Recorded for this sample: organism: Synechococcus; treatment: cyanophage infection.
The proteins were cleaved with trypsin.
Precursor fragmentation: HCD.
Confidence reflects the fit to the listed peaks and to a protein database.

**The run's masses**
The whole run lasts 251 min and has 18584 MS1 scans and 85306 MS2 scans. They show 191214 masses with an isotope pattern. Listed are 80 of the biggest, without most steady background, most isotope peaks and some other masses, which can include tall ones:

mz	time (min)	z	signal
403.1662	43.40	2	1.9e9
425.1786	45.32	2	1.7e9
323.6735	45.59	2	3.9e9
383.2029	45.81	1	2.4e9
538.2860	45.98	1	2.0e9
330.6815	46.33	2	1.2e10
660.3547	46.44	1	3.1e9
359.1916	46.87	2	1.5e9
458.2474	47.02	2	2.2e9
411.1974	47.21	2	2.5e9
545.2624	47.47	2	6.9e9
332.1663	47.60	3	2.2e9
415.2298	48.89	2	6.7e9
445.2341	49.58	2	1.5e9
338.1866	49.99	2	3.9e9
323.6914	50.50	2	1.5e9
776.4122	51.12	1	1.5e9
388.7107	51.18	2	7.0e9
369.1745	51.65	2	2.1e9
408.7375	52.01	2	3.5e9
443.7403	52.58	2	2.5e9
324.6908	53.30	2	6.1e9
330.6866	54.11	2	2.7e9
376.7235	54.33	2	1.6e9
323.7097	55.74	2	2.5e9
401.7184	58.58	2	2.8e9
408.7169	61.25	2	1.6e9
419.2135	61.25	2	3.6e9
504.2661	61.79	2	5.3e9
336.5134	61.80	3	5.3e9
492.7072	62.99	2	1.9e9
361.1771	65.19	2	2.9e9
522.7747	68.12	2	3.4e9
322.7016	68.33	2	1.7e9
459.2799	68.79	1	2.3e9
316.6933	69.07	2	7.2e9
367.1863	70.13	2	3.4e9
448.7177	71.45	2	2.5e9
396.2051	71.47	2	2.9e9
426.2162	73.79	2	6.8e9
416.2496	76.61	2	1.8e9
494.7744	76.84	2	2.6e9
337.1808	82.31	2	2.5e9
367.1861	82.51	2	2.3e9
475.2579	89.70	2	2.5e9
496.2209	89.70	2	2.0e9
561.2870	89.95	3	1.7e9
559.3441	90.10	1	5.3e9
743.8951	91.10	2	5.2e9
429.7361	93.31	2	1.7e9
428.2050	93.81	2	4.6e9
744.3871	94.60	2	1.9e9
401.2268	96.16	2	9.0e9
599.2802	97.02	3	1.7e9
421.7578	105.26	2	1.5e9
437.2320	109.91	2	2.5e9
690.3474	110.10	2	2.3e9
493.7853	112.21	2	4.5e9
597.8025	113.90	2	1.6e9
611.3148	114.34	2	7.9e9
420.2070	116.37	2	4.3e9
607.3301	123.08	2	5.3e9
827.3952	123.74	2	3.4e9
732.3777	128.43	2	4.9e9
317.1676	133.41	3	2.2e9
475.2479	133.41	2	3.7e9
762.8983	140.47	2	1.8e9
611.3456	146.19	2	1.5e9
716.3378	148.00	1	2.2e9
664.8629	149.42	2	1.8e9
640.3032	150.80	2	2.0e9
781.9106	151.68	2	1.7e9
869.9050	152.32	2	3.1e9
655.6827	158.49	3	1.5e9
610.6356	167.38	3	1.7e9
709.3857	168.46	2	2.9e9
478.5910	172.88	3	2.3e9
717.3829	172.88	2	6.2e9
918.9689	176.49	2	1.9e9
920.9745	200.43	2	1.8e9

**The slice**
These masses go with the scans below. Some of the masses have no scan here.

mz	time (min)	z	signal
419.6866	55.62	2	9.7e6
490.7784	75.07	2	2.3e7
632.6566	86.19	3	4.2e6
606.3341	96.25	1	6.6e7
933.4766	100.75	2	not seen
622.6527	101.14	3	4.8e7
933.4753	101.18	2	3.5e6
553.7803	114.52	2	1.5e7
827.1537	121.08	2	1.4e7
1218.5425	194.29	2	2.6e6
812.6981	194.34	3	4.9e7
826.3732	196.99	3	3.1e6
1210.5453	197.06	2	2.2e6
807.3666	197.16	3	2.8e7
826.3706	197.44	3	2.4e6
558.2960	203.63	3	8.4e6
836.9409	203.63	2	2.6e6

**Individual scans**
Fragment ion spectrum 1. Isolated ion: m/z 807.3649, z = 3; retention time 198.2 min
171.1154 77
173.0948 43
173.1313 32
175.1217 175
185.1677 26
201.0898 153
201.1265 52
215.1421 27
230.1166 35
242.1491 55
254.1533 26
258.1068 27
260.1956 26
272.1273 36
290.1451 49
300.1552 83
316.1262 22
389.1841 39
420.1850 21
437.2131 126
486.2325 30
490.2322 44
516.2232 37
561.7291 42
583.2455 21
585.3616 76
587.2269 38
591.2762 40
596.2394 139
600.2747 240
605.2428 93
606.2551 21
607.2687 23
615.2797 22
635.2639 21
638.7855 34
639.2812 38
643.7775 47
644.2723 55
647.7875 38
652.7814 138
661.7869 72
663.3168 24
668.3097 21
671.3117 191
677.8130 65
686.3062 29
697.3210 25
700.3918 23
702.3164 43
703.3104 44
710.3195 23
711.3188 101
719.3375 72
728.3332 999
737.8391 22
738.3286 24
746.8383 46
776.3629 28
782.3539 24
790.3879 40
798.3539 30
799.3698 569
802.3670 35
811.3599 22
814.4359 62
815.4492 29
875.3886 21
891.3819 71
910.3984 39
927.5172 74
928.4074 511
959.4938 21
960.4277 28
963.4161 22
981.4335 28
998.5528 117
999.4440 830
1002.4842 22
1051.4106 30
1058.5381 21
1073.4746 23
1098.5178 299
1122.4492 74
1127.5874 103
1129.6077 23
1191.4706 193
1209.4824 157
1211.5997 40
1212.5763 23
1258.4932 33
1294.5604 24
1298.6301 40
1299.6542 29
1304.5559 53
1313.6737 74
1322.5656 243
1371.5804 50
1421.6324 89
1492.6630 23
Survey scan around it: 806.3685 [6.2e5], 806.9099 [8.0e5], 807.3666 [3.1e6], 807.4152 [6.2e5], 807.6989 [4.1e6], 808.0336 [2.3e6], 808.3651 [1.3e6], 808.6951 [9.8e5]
Ranking:
#1 KM[Oxidation]ETTQGDC[Carbamidomethyl]AALVAEAGAYFDR	0.99
Annotation: 258.1068 (internal-EAG), 290.1451 (y2), 300.1552 (internal-VAE), 420.1850 (y3-NH3), 437.2131 (y3), 583.2455 (y4-NH3), 596.2394 (b11-H2O^2+), 600.2747 (y4), 605.2428 (b11^2+), 607.2687 (b5), 652.7814 (b12-H2O^2+), 661.7869 (b12^2+), 671.3117 (y5), 702.3164 (b13-H2O^2+), 710.3195 (y6-H2O), 711.3188 (b13^2+), 728.3332 (y6), 737.8391 (b14-H2O^2+), 738.3286 (b14-NH3^2+), 746.8383 (b14^2+), 799.3698 (y7), 811.3599 (b15^2+), 875.3886 (b17^2+), 910.3984 (y8-H2O), 928.4074 (y8), 981.4335 (y9-H2O), 999.4440 (y9), 1098.5178 (y10), 1191.4706 (b11-H2O), 1209.4824 (b11), 1211.5997 (y11), 1304.5559 (b12-H2O), 1322.5656 (b12), 1421.6324 (b13), 1492.6630 (b14)

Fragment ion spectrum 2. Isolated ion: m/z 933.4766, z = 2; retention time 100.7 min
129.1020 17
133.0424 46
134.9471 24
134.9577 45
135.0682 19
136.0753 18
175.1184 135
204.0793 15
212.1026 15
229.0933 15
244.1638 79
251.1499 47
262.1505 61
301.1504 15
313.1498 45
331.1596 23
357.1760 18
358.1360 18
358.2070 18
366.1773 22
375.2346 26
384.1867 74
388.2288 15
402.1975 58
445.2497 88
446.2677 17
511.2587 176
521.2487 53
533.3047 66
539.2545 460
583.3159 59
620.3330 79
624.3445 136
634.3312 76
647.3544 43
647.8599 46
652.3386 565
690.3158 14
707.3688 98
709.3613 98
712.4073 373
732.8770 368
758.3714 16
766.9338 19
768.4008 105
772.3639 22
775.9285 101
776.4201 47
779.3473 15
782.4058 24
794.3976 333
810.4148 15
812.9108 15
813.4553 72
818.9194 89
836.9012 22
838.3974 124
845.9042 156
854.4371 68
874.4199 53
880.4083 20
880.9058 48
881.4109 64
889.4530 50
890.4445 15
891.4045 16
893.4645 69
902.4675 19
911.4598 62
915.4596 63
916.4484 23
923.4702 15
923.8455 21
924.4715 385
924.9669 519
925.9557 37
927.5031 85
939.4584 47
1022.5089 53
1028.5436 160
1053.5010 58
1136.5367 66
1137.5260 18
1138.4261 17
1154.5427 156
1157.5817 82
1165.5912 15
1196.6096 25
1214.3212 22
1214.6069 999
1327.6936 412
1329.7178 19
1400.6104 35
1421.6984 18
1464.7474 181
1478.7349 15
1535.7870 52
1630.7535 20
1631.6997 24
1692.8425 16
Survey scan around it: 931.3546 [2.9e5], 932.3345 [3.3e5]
Ranking:
#1 ASATAHIGETNTPGLGGK[Formyl]R	0.90
Annotation: 175.1184 (y1), 212.1026 (b3-H2O), 251.1499 (internal-HI), 313.1498 (b4-H2O), 331.1596 (b4), 384.1867 (b5-H2O), 388.2288 (y3), 402.1975 (b5), 445.2497 (y4), 511.2587 (a6), 521.2487 (b6-H2O), 539.2545 (b6), 624.3445 (a7), 634.3312 (b7-H2O), 652.3386 (b7), 709.3613 (b8), 712.4073 (y7), 732.8770 (y14^2+), 768.4008 (y15^2+), 810.4148 (y16-NH3^2+), 813.4553 (y8), 818.9194 (y16^2+), 838.3974 (b9), 854.4371 (y17^2+), 911.4598 (a10), 924.4715 (prec-H2O^2+), 924.9669 (prec-NH3^2+), 927.5031 (y9), 939.4584 (b10), 1028.5436 (y10), 1053.5010 (b11), 1136.5367 (b12-H2O), 1154.5427 (b12), 1157.5817 (y11), 1196.6096 (y12-H2O), 1214.6069 (y12), 1327.6936 (y13), 1421.6984 (b15), 1464.7474 (y14), 1535.7870 (y15)

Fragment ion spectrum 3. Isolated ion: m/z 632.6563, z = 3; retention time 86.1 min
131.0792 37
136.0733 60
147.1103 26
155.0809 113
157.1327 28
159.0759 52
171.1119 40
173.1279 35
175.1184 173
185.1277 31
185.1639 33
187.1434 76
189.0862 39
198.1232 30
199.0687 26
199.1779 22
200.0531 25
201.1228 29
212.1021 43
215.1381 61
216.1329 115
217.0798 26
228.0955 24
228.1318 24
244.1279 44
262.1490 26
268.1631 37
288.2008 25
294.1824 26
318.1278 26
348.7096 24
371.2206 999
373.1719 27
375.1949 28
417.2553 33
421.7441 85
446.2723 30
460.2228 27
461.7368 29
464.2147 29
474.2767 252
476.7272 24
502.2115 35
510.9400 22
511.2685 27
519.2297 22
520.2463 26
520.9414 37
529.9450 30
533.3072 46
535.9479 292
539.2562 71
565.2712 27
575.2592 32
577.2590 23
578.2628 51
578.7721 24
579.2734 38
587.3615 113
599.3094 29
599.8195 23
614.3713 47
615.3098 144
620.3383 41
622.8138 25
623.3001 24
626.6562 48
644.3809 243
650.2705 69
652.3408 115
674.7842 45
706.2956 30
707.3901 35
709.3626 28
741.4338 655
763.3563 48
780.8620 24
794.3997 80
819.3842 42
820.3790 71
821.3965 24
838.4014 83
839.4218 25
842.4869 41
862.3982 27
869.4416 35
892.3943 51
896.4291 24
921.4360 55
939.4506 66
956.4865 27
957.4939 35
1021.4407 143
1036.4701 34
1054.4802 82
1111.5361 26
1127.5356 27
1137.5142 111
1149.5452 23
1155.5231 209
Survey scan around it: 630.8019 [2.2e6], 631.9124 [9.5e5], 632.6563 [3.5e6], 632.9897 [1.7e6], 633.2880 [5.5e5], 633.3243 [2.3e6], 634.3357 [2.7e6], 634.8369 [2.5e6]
Ranking: no peptide assigned

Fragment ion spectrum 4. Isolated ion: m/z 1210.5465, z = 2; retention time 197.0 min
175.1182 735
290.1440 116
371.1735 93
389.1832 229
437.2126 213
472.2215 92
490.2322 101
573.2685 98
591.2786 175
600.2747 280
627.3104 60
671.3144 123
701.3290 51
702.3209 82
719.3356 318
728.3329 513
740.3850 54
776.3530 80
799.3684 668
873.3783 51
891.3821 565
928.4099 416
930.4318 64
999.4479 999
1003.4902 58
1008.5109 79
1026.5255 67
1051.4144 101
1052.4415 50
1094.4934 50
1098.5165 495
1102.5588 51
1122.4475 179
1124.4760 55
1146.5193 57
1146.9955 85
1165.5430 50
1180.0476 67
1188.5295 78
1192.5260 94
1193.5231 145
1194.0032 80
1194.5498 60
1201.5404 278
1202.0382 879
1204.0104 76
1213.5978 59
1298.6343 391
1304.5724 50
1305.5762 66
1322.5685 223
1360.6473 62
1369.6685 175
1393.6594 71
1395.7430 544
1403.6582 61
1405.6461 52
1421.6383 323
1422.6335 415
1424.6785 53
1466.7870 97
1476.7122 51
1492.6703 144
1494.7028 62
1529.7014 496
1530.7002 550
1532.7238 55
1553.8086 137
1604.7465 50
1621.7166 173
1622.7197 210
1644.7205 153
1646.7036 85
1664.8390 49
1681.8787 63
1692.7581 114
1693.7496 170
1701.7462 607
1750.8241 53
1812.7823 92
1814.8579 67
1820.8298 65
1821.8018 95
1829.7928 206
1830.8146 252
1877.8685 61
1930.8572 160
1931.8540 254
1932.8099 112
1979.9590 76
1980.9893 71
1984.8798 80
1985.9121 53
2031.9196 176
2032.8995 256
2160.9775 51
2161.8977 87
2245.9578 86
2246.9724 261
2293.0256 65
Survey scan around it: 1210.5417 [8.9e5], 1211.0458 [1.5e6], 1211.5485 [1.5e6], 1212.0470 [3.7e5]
The same neutral mass as scan 1, in a different charge state. Shared peaks include scan 1's y3, y4, y5, y6, y7, y8, y9 and y10.
Ranking:
#1 KM[Oxidation]ETTQGDC[Carbamidomethyl]AALVAEAGAYFDR	0.99
Annotation: 175.1182 (y1), 290.1440 (y2), 437.2126 (y3), 600.2747 (y4), 671.3144 (y5), 702.3209 (b13-H2O^2+), 728.3329 (y6), 799.3684 (y7), 928.4099 (y8), 999.4479 (y9), 1098.5165 (y10), 1201.5404 (prec-H2O^2+), 1202.0382 (prec-NH3^2+), 1322.5685 (b12), 1421.6383 (b13), 1422.6335 (b13 13C), 1492.6703 (b14), 1621.7166 (b15), 1622.7197 (b15 13C), 1692.7581 (b16), 1693.7496 (b16 13C), 1820.8298 (b18), 2245.9578 (b21)

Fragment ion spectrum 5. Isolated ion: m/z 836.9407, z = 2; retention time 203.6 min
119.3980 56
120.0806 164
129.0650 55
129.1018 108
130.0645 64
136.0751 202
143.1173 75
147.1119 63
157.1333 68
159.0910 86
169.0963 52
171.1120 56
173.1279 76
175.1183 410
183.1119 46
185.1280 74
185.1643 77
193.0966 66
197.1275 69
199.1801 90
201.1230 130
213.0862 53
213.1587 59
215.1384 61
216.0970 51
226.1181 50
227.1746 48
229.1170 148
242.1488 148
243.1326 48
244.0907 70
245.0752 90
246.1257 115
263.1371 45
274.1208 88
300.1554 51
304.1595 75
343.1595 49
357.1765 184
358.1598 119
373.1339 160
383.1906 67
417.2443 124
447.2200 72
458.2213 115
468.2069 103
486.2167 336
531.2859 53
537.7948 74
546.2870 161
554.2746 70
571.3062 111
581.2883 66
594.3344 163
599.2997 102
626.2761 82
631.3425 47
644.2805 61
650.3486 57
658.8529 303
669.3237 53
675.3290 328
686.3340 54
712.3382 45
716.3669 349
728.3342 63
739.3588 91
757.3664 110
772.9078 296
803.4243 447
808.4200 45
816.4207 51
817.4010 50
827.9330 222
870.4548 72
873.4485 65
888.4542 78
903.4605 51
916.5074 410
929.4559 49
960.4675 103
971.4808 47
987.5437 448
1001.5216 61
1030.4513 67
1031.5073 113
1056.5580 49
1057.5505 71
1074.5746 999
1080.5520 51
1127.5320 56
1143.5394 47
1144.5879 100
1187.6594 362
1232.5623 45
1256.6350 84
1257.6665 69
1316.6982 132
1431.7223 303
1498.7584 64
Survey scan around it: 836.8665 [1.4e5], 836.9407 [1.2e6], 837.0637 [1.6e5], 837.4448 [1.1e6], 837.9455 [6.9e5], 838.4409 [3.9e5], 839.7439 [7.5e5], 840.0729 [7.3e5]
Ranking:
#1 GAIDQ[Deamidated]LSALKEEIER	0.99
Annotation: 129.0650 (b2), 157.1333 (internal-AI-CO), 173.1279 (internal-LS-CO), 175.1183 (y1), 183.1119 (internal-LS-H2O), 185.1280 (internal-AI), 201.1230 (internal-LS), 215.1384 (internal-Q[Deamidated]L-CO), 229.1170 (internal-ID), 242.1488 (b3), 243.1326 (internal-Q[Deamidated]L), 245.0752 (internal-DQ[Deamidated]), 300.1554 (internal-AID), 304.1595 (y2), 357.1765 (b4), 358.1598 (internal-IDQ[Deamidated]), 417.2443 (y3), 458.2213 (a5), 468.2069 (b5-H2O), 486.2167 (b5), 537.7948 (y9^2+), 546.2870 (y4), 571.3062 (a6), 581.2883 (b6-H2O), 594.3344 (y10^2+), 599.2997 (b6), 650.3486 (y11-NH3^2+), 658.8529 (y11^2+), 675.3290 (y5), 686.3340 (b7), 716.3669 (y12^2+), 739.3588 (b8-H2O), 757.3664 (b8), 772.9078 (y13^2+), 803.4243 (y6), 808.4200 (y14^2+), 827.9330 (prec-H2O^2+), 870.4548 (b9), 916.5074 (y7), 987.5437 (y8), 1056.5580 (y9-H2O), 1057.5505 (y9-NH3), 1074.5746 (y9), 1187.6594 (y10), 1256.6350 (b12), 1316.6982 (y11), 1431.7223 (y12), 1498.7584 (b14)

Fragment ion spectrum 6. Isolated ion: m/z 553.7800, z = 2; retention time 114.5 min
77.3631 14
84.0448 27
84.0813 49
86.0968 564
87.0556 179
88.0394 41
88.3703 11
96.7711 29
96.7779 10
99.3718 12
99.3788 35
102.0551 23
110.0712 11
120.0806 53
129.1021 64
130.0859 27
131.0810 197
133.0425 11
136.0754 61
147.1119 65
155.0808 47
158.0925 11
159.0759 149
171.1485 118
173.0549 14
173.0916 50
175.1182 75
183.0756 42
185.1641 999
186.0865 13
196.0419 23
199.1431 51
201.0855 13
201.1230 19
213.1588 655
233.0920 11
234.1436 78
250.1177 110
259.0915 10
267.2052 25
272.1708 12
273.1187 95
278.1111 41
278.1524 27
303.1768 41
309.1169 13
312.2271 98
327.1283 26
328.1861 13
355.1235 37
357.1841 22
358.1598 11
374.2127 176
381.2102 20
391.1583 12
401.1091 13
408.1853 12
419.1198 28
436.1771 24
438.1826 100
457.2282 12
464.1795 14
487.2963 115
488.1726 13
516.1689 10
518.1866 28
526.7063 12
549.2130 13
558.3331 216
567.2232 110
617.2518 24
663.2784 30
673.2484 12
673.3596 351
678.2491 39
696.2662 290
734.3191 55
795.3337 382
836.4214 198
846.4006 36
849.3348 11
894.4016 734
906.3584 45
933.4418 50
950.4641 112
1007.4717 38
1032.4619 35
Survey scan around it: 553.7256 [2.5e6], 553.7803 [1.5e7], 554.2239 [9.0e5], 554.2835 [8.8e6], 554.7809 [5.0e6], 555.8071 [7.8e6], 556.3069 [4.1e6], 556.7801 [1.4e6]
Ranking:
#1 VIVVEEC[Carbamidomethyl]MK	0.99
Annotation: 84.0448 (E-H2O immonium), 84.0813 (K-NH3 immonium), 86.0968 (L/I immonium), 102.0551 (E immonium), 129.1021 (y1-H2O), 130.0859 (y1-NH3), 133.0425 (C(cam) immonium), 147.1119 (y1), 171.1485 (internal-VV-CO), 185.1641 (a2), 199.1431 (internal-VV), 213.1588 (b2), 259.0915 (internal-EE), 278.1524 (y2), 312.2271 (b3), 328.1861 (internal-VVE), 358.1598 (internal-VEE), 401.1091 (internal-EEC[Carbamidomethyl]-H2O), 419.1198 (internal-EEC[Carbamidomethyl]), 438.1826 (y3), 457.2282 (internal-VVEE), 518.1866 (internal-VEEC[Carbamidomethyl]), 549.2130 (y4-H2O), 567.2232 (y4), 678.2491 (y5-H2O), 696.2662 (y5), 795.3337 (y6), 894.4016 (y7)

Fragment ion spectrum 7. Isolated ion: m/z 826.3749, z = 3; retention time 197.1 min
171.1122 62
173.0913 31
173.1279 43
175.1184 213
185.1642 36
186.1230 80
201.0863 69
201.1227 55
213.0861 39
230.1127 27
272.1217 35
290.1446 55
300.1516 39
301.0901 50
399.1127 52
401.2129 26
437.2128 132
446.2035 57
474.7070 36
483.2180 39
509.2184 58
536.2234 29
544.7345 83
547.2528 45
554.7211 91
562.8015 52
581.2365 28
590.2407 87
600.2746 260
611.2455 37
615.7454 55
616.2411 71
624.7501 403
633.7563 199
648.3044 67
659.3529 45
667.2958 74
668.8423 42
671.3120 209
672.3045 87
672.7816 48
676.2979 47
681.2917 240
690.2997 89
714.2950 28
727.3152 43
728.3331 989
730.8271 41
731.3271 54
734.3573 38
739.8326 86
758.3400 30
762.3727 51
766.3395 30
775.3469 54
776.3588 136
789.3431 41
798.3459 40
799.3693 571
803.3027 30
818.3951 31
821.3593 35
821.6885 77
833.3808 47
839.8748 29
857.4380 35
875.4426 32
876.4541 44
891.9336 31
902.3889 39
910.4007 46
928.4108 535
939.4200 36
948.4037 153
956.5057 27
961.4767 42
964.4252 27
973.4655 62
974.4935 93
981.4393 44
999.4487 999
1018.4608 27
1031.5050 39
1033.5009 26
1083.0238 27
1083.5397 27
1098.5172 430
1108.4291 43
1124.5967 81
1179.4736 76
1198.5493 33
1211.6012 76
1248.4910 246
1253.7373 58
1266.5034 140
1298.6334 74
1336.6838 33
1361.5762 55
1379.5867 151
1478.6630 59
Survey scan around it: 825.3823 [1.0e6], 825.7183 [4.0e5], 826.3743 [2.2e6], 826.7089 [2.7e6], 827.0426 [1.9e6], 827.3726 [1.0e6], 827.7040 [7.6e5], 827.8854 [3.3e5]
Against scan 4, the neutral mass is about 57.02 Da heavier. The peaks in common include that scan's y3, y4, y5, y6, y7, y8, y9 and y10. Moved by the same mass: scan 4's b12 to 1379.5867, b13 to 1478.6630.
Ranking:
#1 K[Carbamidomethyl]M[Oxidation]ETTQGDC[Carbamidomethyl]AALVAEAGAYFDR	0.75
#2 [Carbamidomethyl]-KM[Oxidation]ETTQGDC[Carbamidomethyl]AALVAEAGAYFDR	0.10
#3 another sequence or form	0.15
Same sequence; the site is what is uncertain.
Annotation (top candidate): 171.1122 (internal-VA), 173.0913 (internal-AE-CO), 175.1184 (y1), 201.0863 (internal-AE), 230.1127 (internal-TQ), 272.1217 (internal-AEA), 290.1446 (y2), 300.1516 (internal-VAE), 437.2128 (y3), 600.2746 (y4), 624.7501 (b11-H2O^2+), 633.7563 (b11^2+), 671.3120 (y5), 681.2917 (b12-H2O^2+), 690.2997 (b12^2+), 728.3331 (y6), 730.8271 (b13-H2O^2+), 731.3271 (b13-H2O^2+ 13C), 739.8326 (b13^2+), 766.3395 (b14-H2O^2+), 775.3469 (b14^2+), 799.3693 (y7), 839.8748 (b15^2+), 910.4007 (y8-H2O), 928.4108 (y8), 939.4200 (b18^2+), 981.4393 (y9-H2O), 999.4487 (y9), 1098.5172 (y10), 1211.6012 (y11), 1248.4910 (b11-H2O), 1266.5034 (b11), 1361.5762 (b12-H2O), 1379.5867 (b12), 1478.6630 (b13)

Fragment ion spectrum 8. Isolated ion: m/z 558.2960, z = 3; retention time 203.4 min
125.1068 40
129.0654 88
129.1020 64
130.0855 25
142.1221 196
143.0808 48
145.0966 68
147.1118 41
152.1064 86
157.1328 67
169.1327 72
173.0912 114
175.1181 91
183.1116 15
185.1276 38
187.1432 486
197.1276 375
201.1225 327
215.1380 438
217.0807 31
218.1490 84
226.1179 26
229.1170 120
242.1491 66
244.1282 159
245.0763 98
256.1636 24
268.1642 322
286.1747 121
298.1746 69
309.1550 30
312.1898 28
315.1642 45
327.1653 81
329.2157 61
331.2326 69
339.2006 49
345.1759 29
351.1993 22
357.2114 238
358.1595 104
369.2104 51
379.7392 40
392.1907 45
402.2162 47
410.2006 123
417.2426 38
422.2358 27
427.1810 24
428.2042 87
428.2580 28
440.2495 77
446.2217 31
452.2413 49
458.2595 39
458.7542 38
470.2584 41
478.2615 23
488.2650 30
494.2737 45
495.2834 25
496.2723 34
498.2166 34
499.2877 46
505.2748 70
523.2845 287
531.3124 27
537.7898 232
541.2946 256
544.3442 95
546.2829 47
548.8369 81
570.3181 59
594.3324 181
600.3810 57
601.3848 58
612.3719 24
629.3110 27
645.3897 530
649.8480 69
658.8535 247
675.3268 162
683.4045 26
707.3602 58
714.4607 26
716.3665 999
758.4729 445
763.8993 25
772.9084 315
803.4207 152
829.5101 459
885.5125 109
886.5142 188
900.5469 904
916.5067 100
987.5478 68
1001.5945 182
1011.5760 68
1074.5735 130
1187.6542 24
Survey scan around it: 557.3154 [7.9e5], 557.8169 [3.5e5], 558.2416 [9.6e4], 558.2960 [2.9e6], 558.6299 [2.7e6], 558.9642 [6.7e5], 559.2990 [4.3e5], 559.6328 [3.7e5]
Same neutral mass as scan 5, at another charge and at about the same time. Shared peaks include that scan's y8, y9, y9^2+, y10, y10^2+, y11^2+, y12^2+ and y13^2+.
Ranking:
#1 GAIDQ[Deamidated]LSALKEEIER	0.98
Annotation: 129.0654 (b2), 175.1181 (y1), 242.1491 (b3), 358.1595 (internal-IDQ[Deamidated]), 402.2162 (y6^2+), 417.2426 (y3), 458.7542 (y7^2+), 494.2737 (y8^2+), 537.7898 (y9^2+), 546.2829 (y4), 594.3324 (y10^2+), 649.8480 (y11-H2O^2+), 658.8535 (y11^2+), 675.3268 (y5), 707.3602 (y12-H2O^2+), 716.3665 (y12^2+), 763.8993 (y13-H2O^2+), 772.9084 (y13^2+), 803.4207 (y6), 916.5067 (y7), 987.5478 (y8), 1074.5735 (y9), 1187.6542 (y10)

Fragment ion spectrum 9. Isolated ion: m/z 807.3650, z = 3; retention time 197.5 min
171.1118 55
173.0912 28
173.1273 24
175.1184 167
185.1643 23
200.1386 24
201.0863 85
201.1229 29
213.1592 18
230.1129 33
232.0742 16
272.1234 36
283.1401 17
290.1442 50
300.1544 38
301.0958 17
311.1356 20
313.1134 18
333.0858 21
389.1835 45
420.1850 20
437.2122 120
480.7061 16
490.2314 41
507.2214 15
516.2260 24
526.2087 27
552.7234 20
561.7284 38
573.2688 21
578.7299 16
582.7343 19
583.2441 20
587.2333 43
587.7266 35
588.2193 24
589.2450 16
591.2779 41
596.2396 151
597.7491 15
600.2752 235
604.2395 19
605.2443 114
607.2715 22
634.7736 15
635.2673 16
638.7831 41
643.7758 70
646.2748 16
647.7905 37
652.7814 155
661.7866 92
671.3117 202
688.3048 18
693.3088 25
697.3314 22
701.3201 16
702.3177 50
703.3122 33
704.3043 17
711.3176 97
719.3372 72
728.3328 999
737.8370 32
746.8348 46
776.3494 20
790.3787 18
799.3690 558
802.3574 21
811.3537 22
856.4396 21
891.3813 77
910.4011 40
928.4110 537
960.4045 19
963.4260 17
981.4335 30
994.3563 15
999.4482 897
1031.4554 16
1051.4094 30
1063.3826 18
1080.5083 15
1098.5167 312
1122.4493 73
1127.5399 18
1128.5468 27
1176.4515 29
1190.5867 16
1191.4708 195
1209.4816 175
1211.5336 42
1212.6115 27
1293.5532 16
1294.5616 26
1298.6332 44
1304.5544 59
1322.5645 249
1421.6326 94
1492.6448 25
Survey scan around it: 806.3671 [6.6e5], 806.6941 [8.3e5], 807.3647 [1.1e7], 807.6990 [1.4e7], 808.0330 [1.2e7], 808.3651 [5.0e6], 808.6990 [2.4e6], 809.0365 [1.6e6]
The same precursor as scan 1. Shared peaks include scan 1's y3, y4, y5, y6, y7, y8, y9 and y10.
Ranking:
#1 KM[Oxidation]ETTQGDC[Carbamidomethyl]AALVAEAGAYFDR	0.99
Annotation: 171.1118 (internal-VA), 173.0912 (internal-AE-CO), 175.1184 (y1), 185.1643 (internal-LV-CO), 201.0863 (internal-AE), 213.1592 (internal-LV), 230.1129 (internal-TQ), 232.0742 (internal-C[Carbamidomethyl]A), 272.1234 (internal-AEA), 283.1401 (internal-YF-CO), 290.1442 (y2), 300.1544 (internal-VAE), 311.1356 (internal-YF), 333.0858 (internal-GDC[Carbamidomethyl]), 420.1850 (y3-NH3), 437.2122 (y3), 583.2441 (y4-NH3), 596.2396 (b11-H2O^2+), 600.2752 (y4), 605.2443 (b11^2+), 607.2715 (b5), 652.7814 (b12-H2O^2+), 661.7866 (b12^2+), 671.3117 (y5), 702.3177 (b13-H2O^2+), 711.3176 (b13^2+), 728.3328 (y6), 737.8370 (b14-H2O^2+), 746.8348 (b14^2+), 799.3690 (y7), 802.3574 (b15-H2O^2+), 811.3537 (b15^2+), 910.4011 (y8-H2O), 928.4110 (y8), 981.4335 (y9-H2O), 999.4482 (y9), 1080.5083 (y10-H2O), 1098.5167 (y10), 1191.4708 (b11-H2O), 1209.4816 (b11), 1294.5616 (a12), 1304.5544 (b12-H2O), 1322.5645 (b12), 1421.6326 (b13)

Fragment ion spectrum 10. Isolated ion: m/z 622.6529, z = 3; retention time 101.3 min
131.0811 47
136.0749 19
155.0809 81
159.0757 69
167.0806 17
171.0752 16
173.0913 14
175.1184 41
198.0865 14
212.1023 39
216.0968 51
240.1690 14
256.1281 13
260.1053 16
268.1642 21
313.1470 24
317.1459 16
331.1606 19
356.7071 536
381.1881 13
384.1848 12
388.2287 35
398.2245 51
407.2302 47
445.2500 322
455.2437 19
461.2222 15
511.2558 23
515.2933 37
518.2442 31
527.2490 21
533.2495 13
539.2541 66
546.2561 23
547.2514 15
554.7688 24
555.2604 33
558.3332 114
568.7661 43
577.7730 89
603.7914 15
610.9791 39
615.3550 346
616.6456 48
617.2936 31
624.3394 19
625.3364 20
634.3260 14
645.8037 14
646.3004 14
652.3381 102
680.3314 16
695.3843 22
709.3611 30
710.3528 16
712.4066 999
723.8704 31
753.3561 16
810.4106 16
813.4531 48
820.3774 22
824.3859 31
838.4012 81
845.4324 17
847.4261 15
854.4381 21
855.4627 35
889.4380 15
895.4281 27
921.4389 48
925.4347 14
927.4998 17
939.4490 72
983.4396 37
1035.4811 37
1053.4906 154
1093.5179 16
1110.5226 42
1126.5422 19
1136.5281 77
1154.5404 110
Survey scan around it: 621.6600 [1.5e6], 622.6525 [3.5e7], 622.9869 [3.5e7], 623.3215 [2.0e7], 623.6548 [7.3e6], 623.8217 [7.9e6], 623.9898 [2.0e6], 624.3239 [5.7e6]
Same neutral mass as scan 2, in a different charge state. Shared peaks include that scan's b12, y1, y3, y4, y7, y8, y9 and y17^2+.
Ranking:
#1 ASATAHIGETNTPGLGGK[Formyl]R	0.90
Annotation: 131.0811 (a2), 155.0809 (internal-PG), 159.0757 (b2), 173.0913 (internal-AT), 175.1184 (y1), 198.0865 (internal-TN-H2O), 212.1023 (b3-H2O), 216.0968 (internal-TN), 256.1281 (internal-TPG), 268.1642 (internal-PGL), 313.1470 (b4-H2O), 317.1459 (internal-TNT), 331.1606 (b4), 356.7071 (y7^2+), 381.1881 (internal-ATAH), 384.1848 (b5-H2O), 388.2287 (y3), 398.2245 (y8-H2O^2+), 407.2302 (y8^2+), 445.2500 (y4), 455.2437 (y9-H2O^2+), 461.2222 (b10-H2O^2+), 518.2442 (b11-H2O^2+), 527.2490 (b11^2+), 539.2541 (b6), 558.3332 (y5), 568.7661 (b12-H2O^2+), 577.7730 (b12^2+), 615.3550 (y6), 616.6456 (prec-H2O^3+), 617.2936 (b13-H2O^2+), 624.3394 (a7), 634.3260 (b7-H2O), 645.8037 (b14-H2O^2+), 646.3004 (b14-NH3^2+), 652.3381 (b7), 695.3843 (y7-NH3), 709.3611 (b8), 712.4066 (y7), 723.8704 (y14-H2O^2+), 810.4106 (y16-NH3^2+), 813.4531 (y8), 838.4012 (b9), 845.4324 (y17-H2O^2+), 854.4381 (y17^2+), 889.4380 (y18-NH3^2+), 921.4389 (b10-H2O), 927.4998 (y9), 939.4490 (b10), 1035.4811 (b11-H2O), 1053.4906 (b11), 1126.5422 (a12), 1136.5281 (b12-H2O), 1154.5404 (b12)

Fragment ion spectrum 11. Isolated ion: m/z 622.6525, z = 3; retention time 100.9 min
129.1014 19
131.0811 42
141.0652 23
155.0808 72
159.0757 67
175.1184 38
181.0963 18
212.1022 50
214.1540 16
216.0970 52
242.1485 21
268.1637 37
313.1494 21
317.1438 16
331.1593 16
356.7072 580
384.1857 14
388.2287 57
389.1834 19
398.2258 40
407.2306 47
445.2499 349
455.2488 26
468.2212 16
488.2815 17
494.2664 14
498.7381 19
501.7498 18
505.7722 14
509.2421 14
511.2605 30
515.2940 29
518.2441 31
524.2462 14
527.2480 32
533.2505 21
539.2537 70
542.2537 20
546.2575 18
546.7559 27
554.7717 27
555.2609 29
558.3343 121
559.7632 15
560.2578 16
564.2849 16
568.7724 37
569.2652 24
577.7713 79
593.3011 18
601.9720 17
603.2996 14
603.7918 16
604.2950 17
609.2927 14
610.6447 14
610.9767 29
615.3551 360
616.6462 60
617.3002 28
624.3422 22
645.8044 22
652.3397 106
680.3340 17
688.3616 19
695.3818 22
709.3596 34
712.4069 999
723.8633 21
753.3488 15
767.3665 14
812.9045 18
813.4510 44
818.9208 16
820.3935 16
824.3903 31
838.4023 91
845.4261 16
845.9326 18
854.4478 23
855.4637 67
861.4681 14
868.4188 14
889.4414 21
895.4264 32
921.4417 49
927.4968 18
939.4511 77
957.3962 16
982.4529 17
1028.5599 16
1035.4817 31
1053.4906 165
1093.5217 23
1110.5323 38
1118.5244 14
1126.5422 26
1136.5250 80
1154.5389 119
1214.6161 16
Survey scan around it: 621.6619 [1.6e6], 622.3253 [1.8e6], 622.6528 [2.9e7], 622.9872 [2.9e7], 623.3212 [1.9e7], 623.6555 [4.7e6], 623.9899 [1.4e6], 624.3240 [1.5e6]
Same precursor as scan 10 and at about the same time. The peaks in common include that scan's y4, y5, y6, y7, y7^2+, y8, y8^2+ and y9.
Ranking:
#1 ASATAHIGETNTPGLGGK[Formyl]R	0.90
Annotation: 131.0811 (a2), 141.0652 (b2-H2O), 155.0808 (internal-PG), 159.0757 (b2), 175.1184 (y1), 212.1022 (b3-H2O), 216.0970 (internal-TN), 268.1637 (internal-PGL), 313.1494 (b4-H2O), 317.1438 (internal-TNT), 331.1593 (b4), 356.7072 (y7^2+), 384.1857 (b5-H2O), 388.2287 (y3), 398.2258 (y8-H2O^2+), 407.2306 (y8^2+), 445.2499 (y4), 455.2488 (y9-H2O^2+), 505.7722 (y10-H2O^2+), 511.2605 (a6), 518.2441 (b11-H2O^2+), 527.2480 (b11^2+), 539.2537 (b6), 558.3343 (y5), 568.7724 (b12-H2O^2+), 569.2652 (b12-NH3^2+), 577.7713 (b12^2+), 615.3551 (y6), 616.6462 (prec-H2O^3+), 617.3002 (b13-H2O^2+), 624.3422 (a7), 645.8044 (b14-H2O^2+), 652.3397 (b7), 695.3818 (y7-NH3), 709.3596 (b8), 712.4069 (y7), 813.4510 (y8), 818.9208 (y16^2+), 820.3935 (b9-H2O), 838.4023 (b9), 845.4261 (y17-H2O^2+), 845.9326 (y17-NH3^2+), 889.4414 (y18-NH3^2+), 921.4417 (b10-H2O), 927.4968 (y9), 939.4511 (b10), 1035.4817 (b11-H2O), 1053.4906 (b11), 1126.5422 (a12), 1136.5250 (b12-H2O), 1154.5389 (b12), 1214.6161 (y12)

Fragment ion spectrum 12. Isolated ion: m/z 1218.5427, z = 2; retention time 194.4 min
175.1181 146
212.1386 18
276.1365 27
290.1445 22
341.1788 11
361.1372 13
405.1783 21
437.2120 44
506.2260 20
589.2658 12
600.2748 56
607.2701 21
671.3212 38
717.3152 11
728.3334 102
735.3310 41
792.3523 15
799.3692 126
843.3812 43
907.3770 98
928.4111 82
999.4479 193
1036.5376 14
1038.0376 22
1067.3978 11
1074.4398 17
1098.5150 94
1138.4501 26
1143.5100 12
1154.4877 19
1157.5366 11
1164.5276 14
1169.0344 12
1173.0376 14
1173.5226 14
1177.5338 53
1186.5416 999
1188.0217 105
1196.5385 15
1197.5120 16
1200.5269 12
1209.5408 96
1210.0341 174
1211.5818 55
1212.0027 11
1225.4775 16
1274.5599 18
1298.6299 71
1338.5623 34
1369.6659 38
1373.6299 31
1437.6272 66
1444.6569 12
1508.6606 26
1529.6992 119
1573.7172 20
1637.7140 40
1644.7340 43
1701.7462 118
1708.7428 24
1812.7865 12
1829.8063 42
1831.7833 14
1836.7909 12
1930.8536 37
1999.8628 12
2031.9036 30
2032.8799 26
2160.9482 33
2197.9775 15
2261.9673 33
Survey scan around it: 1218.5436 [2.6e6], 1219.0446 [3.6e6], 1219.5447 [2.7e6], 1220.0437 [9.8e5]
Against scan 4, this peptide measures about 15.99 Da heavier. Shared peaks include scan 4's y2, y3, y4, y6, y7, y8, y9 and y10. Shifted by that mass: that scan's b12 to 1338.5623, b13 to 1437.6272, b14 to 1508.6606, b15 to 1637.7140, b16 to 1708.7428.
Ranking:
#1 KM[Dioxidation]ETTQGDC[Carbamidomethyl]AALVAEAGAYFDR	0.85
#2 another sequence or form	0.15
Annotation: 175.1181 (y1), 290.1445 (y2), 437.2120 (y3), 600.2748 (y4), 728.3334 (y6), 799.3692 (y7), 843.3812 (y16^2+), 928.4111 (y8), 999.4479 (y9), 1098.5150 (y10), 1154.4877 (y21^2+), 1209.5408 (prec-H2O^2+), 1210.0341 (prec-NH3^2+), 1225.4775 (b11), 1338.5623 (b12), 1437.6272 (b13), 1508.6606 (b14), 1637.7140 (b15), 1708.7428 (b16), 1836.7909 (b18), 1999.8628 (b19), 2261.9673 (b21)

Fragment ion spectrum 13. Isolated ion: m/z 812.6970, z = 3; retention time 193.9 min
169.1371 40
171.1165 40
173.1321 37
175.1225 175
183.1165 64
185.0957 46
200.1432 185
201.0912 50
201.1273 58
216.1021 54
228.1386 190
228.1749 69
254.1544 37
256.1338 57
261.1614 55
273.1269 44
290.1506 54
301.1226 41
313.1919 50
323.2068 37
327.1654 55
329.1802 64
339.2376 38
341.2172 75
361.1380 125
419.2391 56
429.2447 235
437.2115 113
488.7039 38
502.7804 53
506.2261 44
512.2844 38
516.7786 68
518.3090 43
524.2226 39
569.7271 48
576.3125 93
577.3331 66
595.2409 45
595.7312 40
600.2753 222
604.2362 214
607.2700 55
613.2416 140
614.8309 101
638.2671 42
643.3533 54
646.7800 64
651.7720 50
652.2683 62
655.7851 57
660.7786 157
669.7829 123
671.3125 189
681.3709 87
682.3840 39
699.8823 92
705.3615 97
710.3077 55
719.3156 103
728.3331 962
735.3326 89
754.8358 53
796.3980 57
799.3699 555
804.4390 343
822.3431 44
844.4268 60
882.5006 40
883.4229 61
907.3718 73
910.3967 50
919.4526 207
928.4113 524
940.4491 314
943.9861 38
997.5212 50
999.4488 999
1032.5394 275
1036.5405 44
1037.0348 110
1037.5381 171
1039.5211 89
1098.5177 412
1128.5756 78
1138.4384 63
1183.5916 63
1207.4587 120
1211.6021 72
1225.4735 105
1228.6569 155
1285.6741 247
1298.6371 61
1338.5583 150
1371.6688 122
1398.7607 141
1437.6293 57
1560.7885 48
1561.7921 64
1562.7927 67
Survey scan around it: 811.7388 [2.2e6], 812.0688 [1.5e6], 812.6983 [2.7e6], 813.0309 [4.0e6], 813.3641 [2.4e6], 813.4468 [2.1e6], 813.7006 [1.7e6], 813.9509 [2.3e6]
Ranking:
#1 KM[Dioxidation]ETTQGDC[Carbamidomethyl]AALVAEAGAYFDR	0.35
#2 another sequence or form	0.65
Annotation: 437.2115 (y3), 600.2753 (y4), 604.2362 (b11-H2O^2+), 613.2416 (b11^2+), 660.7786 (b12-H2O^2+), 669.7829 (b12^2+), 671.3125 (y5), 710.3077 (b13-H2O^2+), 719.3156 (b13^2+), 728.3331 (y6), 754.8358 (b14^2+), 799.3699 (y7), 910.3967 (y8-H2O), 928.4113 (y8), 999.4488 (y9), 1098.5177 (y10), 1207.4587 (b11-H2O), 1211.6021 (y11), 1225.4735 (b11), 1338.5583 (b12), 1437.6293 (b13)

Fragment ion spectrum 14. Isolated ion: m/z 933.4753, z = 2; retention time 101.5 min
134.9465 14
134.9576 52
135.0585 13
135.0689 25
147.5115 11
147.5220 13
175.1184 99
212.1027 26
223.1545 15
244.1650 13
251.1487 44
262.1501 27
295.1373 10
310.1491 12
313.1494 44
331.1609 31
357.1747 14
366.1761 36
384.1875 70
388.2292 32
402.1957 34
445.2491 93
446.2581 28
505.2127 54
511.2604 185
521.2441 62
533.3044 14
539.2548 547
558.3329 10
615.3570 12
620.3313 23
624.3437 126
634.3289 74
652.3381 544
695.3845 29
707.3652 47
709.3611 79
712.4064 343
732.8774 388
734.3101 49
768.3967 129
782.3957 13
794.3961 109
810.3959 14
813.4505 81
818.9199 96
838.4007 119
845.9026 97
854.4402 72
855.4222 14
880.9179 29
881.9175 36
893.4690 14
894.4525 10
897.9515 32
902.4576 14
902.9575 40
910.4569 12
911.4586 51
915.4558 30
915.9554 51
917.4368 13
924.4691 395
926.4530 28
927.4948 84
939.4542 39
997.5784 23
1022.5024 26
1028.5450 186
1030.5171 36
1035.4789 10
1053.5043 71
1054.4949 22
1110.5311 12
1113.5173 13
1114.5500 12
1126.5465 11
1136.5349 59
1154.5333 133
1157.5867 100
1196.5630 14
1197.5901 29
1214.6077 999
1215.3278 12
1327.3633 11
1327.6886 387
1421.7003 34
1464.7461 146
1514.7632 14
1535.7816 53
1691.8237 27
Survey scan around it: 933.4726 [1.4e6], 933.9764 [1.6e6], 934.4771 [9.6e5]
Same neutral mass as scan 11, in a different charge state. The peaks in common include scan 11's y4, y5, y6, y7, y8, y9, y12 and y16^2+.
Ranking:
#1 ASATAHIGETNTPGLGGK[Formyl]R	0.90
Annotation: 175.1184 (y1), 212.1027 (b3-H2O), 223.1545 (internal-HI-CO), 251.1487 (internal-HI), 310.1491 (internal-TAH), 313.1494 (b4-H2O), 331.1609 (b4), 384.1875 (b5-H2O), 388.2292 (y3), 402.1957 (b5), 445.2491 (y4), 511.2604 (a6), 521.2441 (b6-H2O), 539.2548 (b6), 558.3329 (y5), 615.3570 (y6), 624.3437 (a7), 634.3289 (b7-H2O), 652.3381 (b7), 695.3845 (y7-NH3), 709.3611 (b8), 712.4064 (y7), 732.8774 (y14^2+), 768.3967 (y15^2+), 813.4505 (y8), 818.9199 (y16^2+), 838.4007 (b9), 854.4402 (y17^2+), 897.9515 (y18^2+), 911.4586 (a10), 924.4691 (prec-H2O^2+), 927.4948 (y9), 939.4542 (b10), 1028.5450 (y10), 1035.4789 (b11-H2O), 1126.5465 (a12), 1136.5349 (b12-H2O), 1154.5333 (b12), 1157.5867 (y11), 1197.5901 (y12-NH3), 1214.6077 (y12), 1327.6886 (y13), 1421.7003 (b15), 1464.7461 (y14), 1535.7816 (y15), 1691.8237 (b18)

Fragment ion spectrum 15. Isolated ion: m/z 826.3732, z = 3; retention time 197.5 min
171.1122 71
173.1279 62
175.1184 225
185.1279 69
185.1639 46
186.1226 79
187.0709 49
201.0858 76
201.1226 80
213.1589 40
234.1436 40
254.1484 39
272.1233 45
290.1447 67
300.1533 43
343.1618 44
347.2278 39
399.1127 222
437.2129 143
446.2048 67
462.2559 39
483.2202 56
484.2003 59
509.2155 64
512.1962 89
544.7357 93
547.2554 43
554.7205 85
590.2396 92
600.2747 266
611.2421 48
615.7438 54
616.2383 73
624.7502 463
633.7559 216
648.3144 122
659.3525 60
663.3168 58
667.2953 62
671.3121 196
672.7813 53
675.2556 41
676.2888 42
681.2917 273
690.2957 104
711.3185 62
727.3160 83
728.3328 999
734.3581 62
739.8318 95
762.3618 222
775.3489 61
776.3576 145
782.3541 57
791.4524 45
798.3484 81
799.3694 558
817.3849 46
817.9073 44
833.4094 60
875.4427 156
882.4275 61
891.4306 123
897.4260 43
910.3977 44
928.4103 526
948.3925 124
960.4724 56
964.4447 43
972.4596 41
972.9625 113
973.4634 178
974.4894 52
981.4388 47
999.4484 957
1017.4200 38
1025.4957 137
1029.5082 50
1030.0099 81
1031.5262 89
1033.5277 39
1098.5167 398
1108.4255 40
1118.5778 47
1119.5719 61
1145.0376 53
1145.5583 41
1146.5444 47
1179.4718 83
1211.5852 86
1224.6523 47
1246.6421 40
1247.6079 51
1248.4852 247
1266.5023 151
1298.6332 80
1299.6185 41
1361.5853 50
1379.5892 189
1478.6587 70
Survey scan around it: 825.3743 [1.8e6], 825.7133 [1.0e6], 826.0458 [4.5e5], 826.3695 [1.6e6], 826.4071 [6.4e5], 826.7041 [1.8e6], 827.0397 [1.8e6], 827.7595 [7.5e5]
Compared with scan 4, the neutral mass is about 57.02 Da heavier. Recurring here: scan 4's y3, y4, y5, y6, y7, y8, y9 and y10. Moved by the same mass: scan 4's b12 to 1379.5892, b13 to 1478.6587.
Ranking:
#1 K[Carbamidomethyl]M[Oxidation]ETTQGDC[Carbamidomethyl]AALVAEAGAYFDR	0.75
#2 [Carbamidomethyl]-KM[Oxidation]ETTQGDC[Carbamidomethyl]AALVAEAGAYFDR	0.10
#3 another sequence or form	0.15
Same sequence; the site is what is uncertain.
Annotation (top candidate): 171.1122 (internal-VA), 175.1184 (y1), 185.1279 (internal-AL), 185.1639 (internal-LV-CO), 201.0858 (internal-AE), 213.1589 (internal-LV), 272.1233 (internal-AEA), 290.1447 (y2), 300.1533 (internal-VAE), 437.2129 (y3), 600.2747 (y4), 624.7502 (b11-H2O^2+), 633.7559 (b11^2+), 671.3121 (y5), 681.2917 (b12-H2O^2+), 690.2957 (b12^2+), 728.3328 (y6), 739.8318 (b13^2+), 775.3489 (b14^2+), 799.3694 (y7), 910.3977 (y8-H2O), 928.4103 (y8), 981.4388 (y9-H2O), 999.4484 (y9), 1098.5167 (y10), 1248.4852 (b11-H2O), 1266.5023 (b11), 1361.5853 (b12-H2O), 1379.5892 (b12), 1478.6587 (b13)

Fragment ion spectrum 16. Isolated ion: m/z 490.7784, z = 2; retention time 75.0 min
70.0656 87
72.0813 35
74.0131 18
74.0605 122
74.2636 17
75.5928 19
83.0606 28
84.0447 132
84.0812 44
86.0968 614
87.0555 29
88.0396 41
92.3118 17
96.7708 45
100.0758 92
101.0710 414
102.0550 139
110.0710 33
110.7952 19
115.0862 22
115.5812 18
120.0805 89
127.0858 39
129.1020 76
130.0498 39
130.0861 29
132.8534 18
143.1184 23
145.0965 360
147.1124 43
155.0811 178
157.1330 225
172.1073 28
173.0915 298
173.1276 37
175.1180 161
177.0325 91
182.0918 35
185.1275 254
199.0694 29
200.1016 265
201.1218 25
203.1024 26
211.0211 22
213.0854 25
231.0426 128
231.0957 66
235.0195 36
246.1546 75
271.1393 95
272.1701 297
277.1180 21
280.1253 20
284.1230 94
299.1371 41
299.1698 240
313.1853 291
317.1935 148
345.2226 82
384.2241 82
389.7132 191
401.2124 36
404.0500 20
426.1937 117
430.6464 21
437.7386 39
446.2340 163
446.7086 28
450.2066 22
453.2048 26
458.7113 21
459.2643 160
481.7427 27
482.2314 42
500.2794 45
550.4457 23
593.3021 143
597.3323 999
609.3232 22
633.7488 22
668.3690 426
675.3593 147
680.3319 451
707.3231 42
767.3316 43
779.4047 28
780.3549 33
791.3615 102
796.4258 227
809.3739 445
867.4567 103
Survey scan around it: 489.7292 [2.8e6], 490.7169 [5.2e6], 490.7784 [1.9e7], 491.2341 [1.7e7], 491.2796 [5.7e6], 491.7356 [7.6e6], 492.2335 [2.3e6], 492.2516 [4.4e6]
Ranking:
#1 IAQAPVEPR	0.99
Annotation: 70.0656 (P immonium), 72.0813 (V immonium), 84.0447 (E-H2O immonium), 86.0968 (L/I immonium), 101.0710 (Q immonium), 102.0550 (E immonium), 157.1330 (a2), 172.1073 (internal-AQ-CO), 175.1180 (y1), 185.1275 (b2), 200.1016 (internal-AQ), 271.1393 (internal-AQA), 272.1701 (y2), 299.1698 (y5^2+), 313.1853 (b3), 384.2241 (b4), 389.7132 (y7-H2O^2+), 401.2124 (y3), 500.2794 (y4), 597.3323 (y5), 668.3690 (y6), 779.4047 (y7-NH3), 796.4258 (y7), 867.4567 (y8)
Apparently also in the isolation window: ATESFEAAR/2 at m/z 491.23, with 173.0915 (b2), 246.1546 (y2), 317.1935 (y3), 446.2340 (y4), 593.3021 (y5), 680.3319 (y6), 809.3739 (y7)

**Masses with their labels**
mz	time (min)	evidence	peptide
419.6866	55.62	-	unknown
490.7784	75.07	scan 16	IAQAPVEPR
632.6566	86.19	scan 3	unknown
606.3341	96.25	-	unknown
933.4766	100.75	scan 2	ASATAHIGETNTPGLGGK[Formyl]R
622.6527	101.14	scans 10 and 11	ASATAHIGETNTPGLGGK[Formyl]R
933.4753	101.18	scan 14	ASATAHIGETNTPGLGGK[Formyl]R
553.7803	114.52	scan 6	VIVVEEC[Carbamidomethyl]MK
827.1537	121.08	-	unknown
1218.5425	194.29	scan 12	KM[Dioxidation]ETTQGDC[Carbamidomethyl]AALVAEAGAYFDR
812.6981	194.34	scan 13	KM[Dioxidation]ETTQGDC[Carbamidomethyl]AALVAEAGAYFDR (only a guess)
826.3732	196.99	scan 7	K[Carbamidomethyl]M[Oxidation]ETTQGDC[Carbamidomethyl]AALVAEAGAYFDR (site uncertain)
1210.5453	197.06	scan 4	KM[Oxidation]ETTQGDC[Carbamidomethyl]AALVAEAGAYFDR
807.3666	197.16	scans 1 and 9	KM[Oxidation]ETTQGDC[Carbamidomethyl]AALVAEAGAYFDR
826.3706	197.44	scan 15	K[Carbamidomethyl]M[Oxidation]ETTQGDC[Carbamidomethyl]AALVAEAGAYFDR (site uncertain)
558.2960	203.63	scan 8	GAIDQ[Deamidated]LSALKEEIER
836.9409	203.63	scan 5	GAIDQ[Deamidated]LSALKEEIER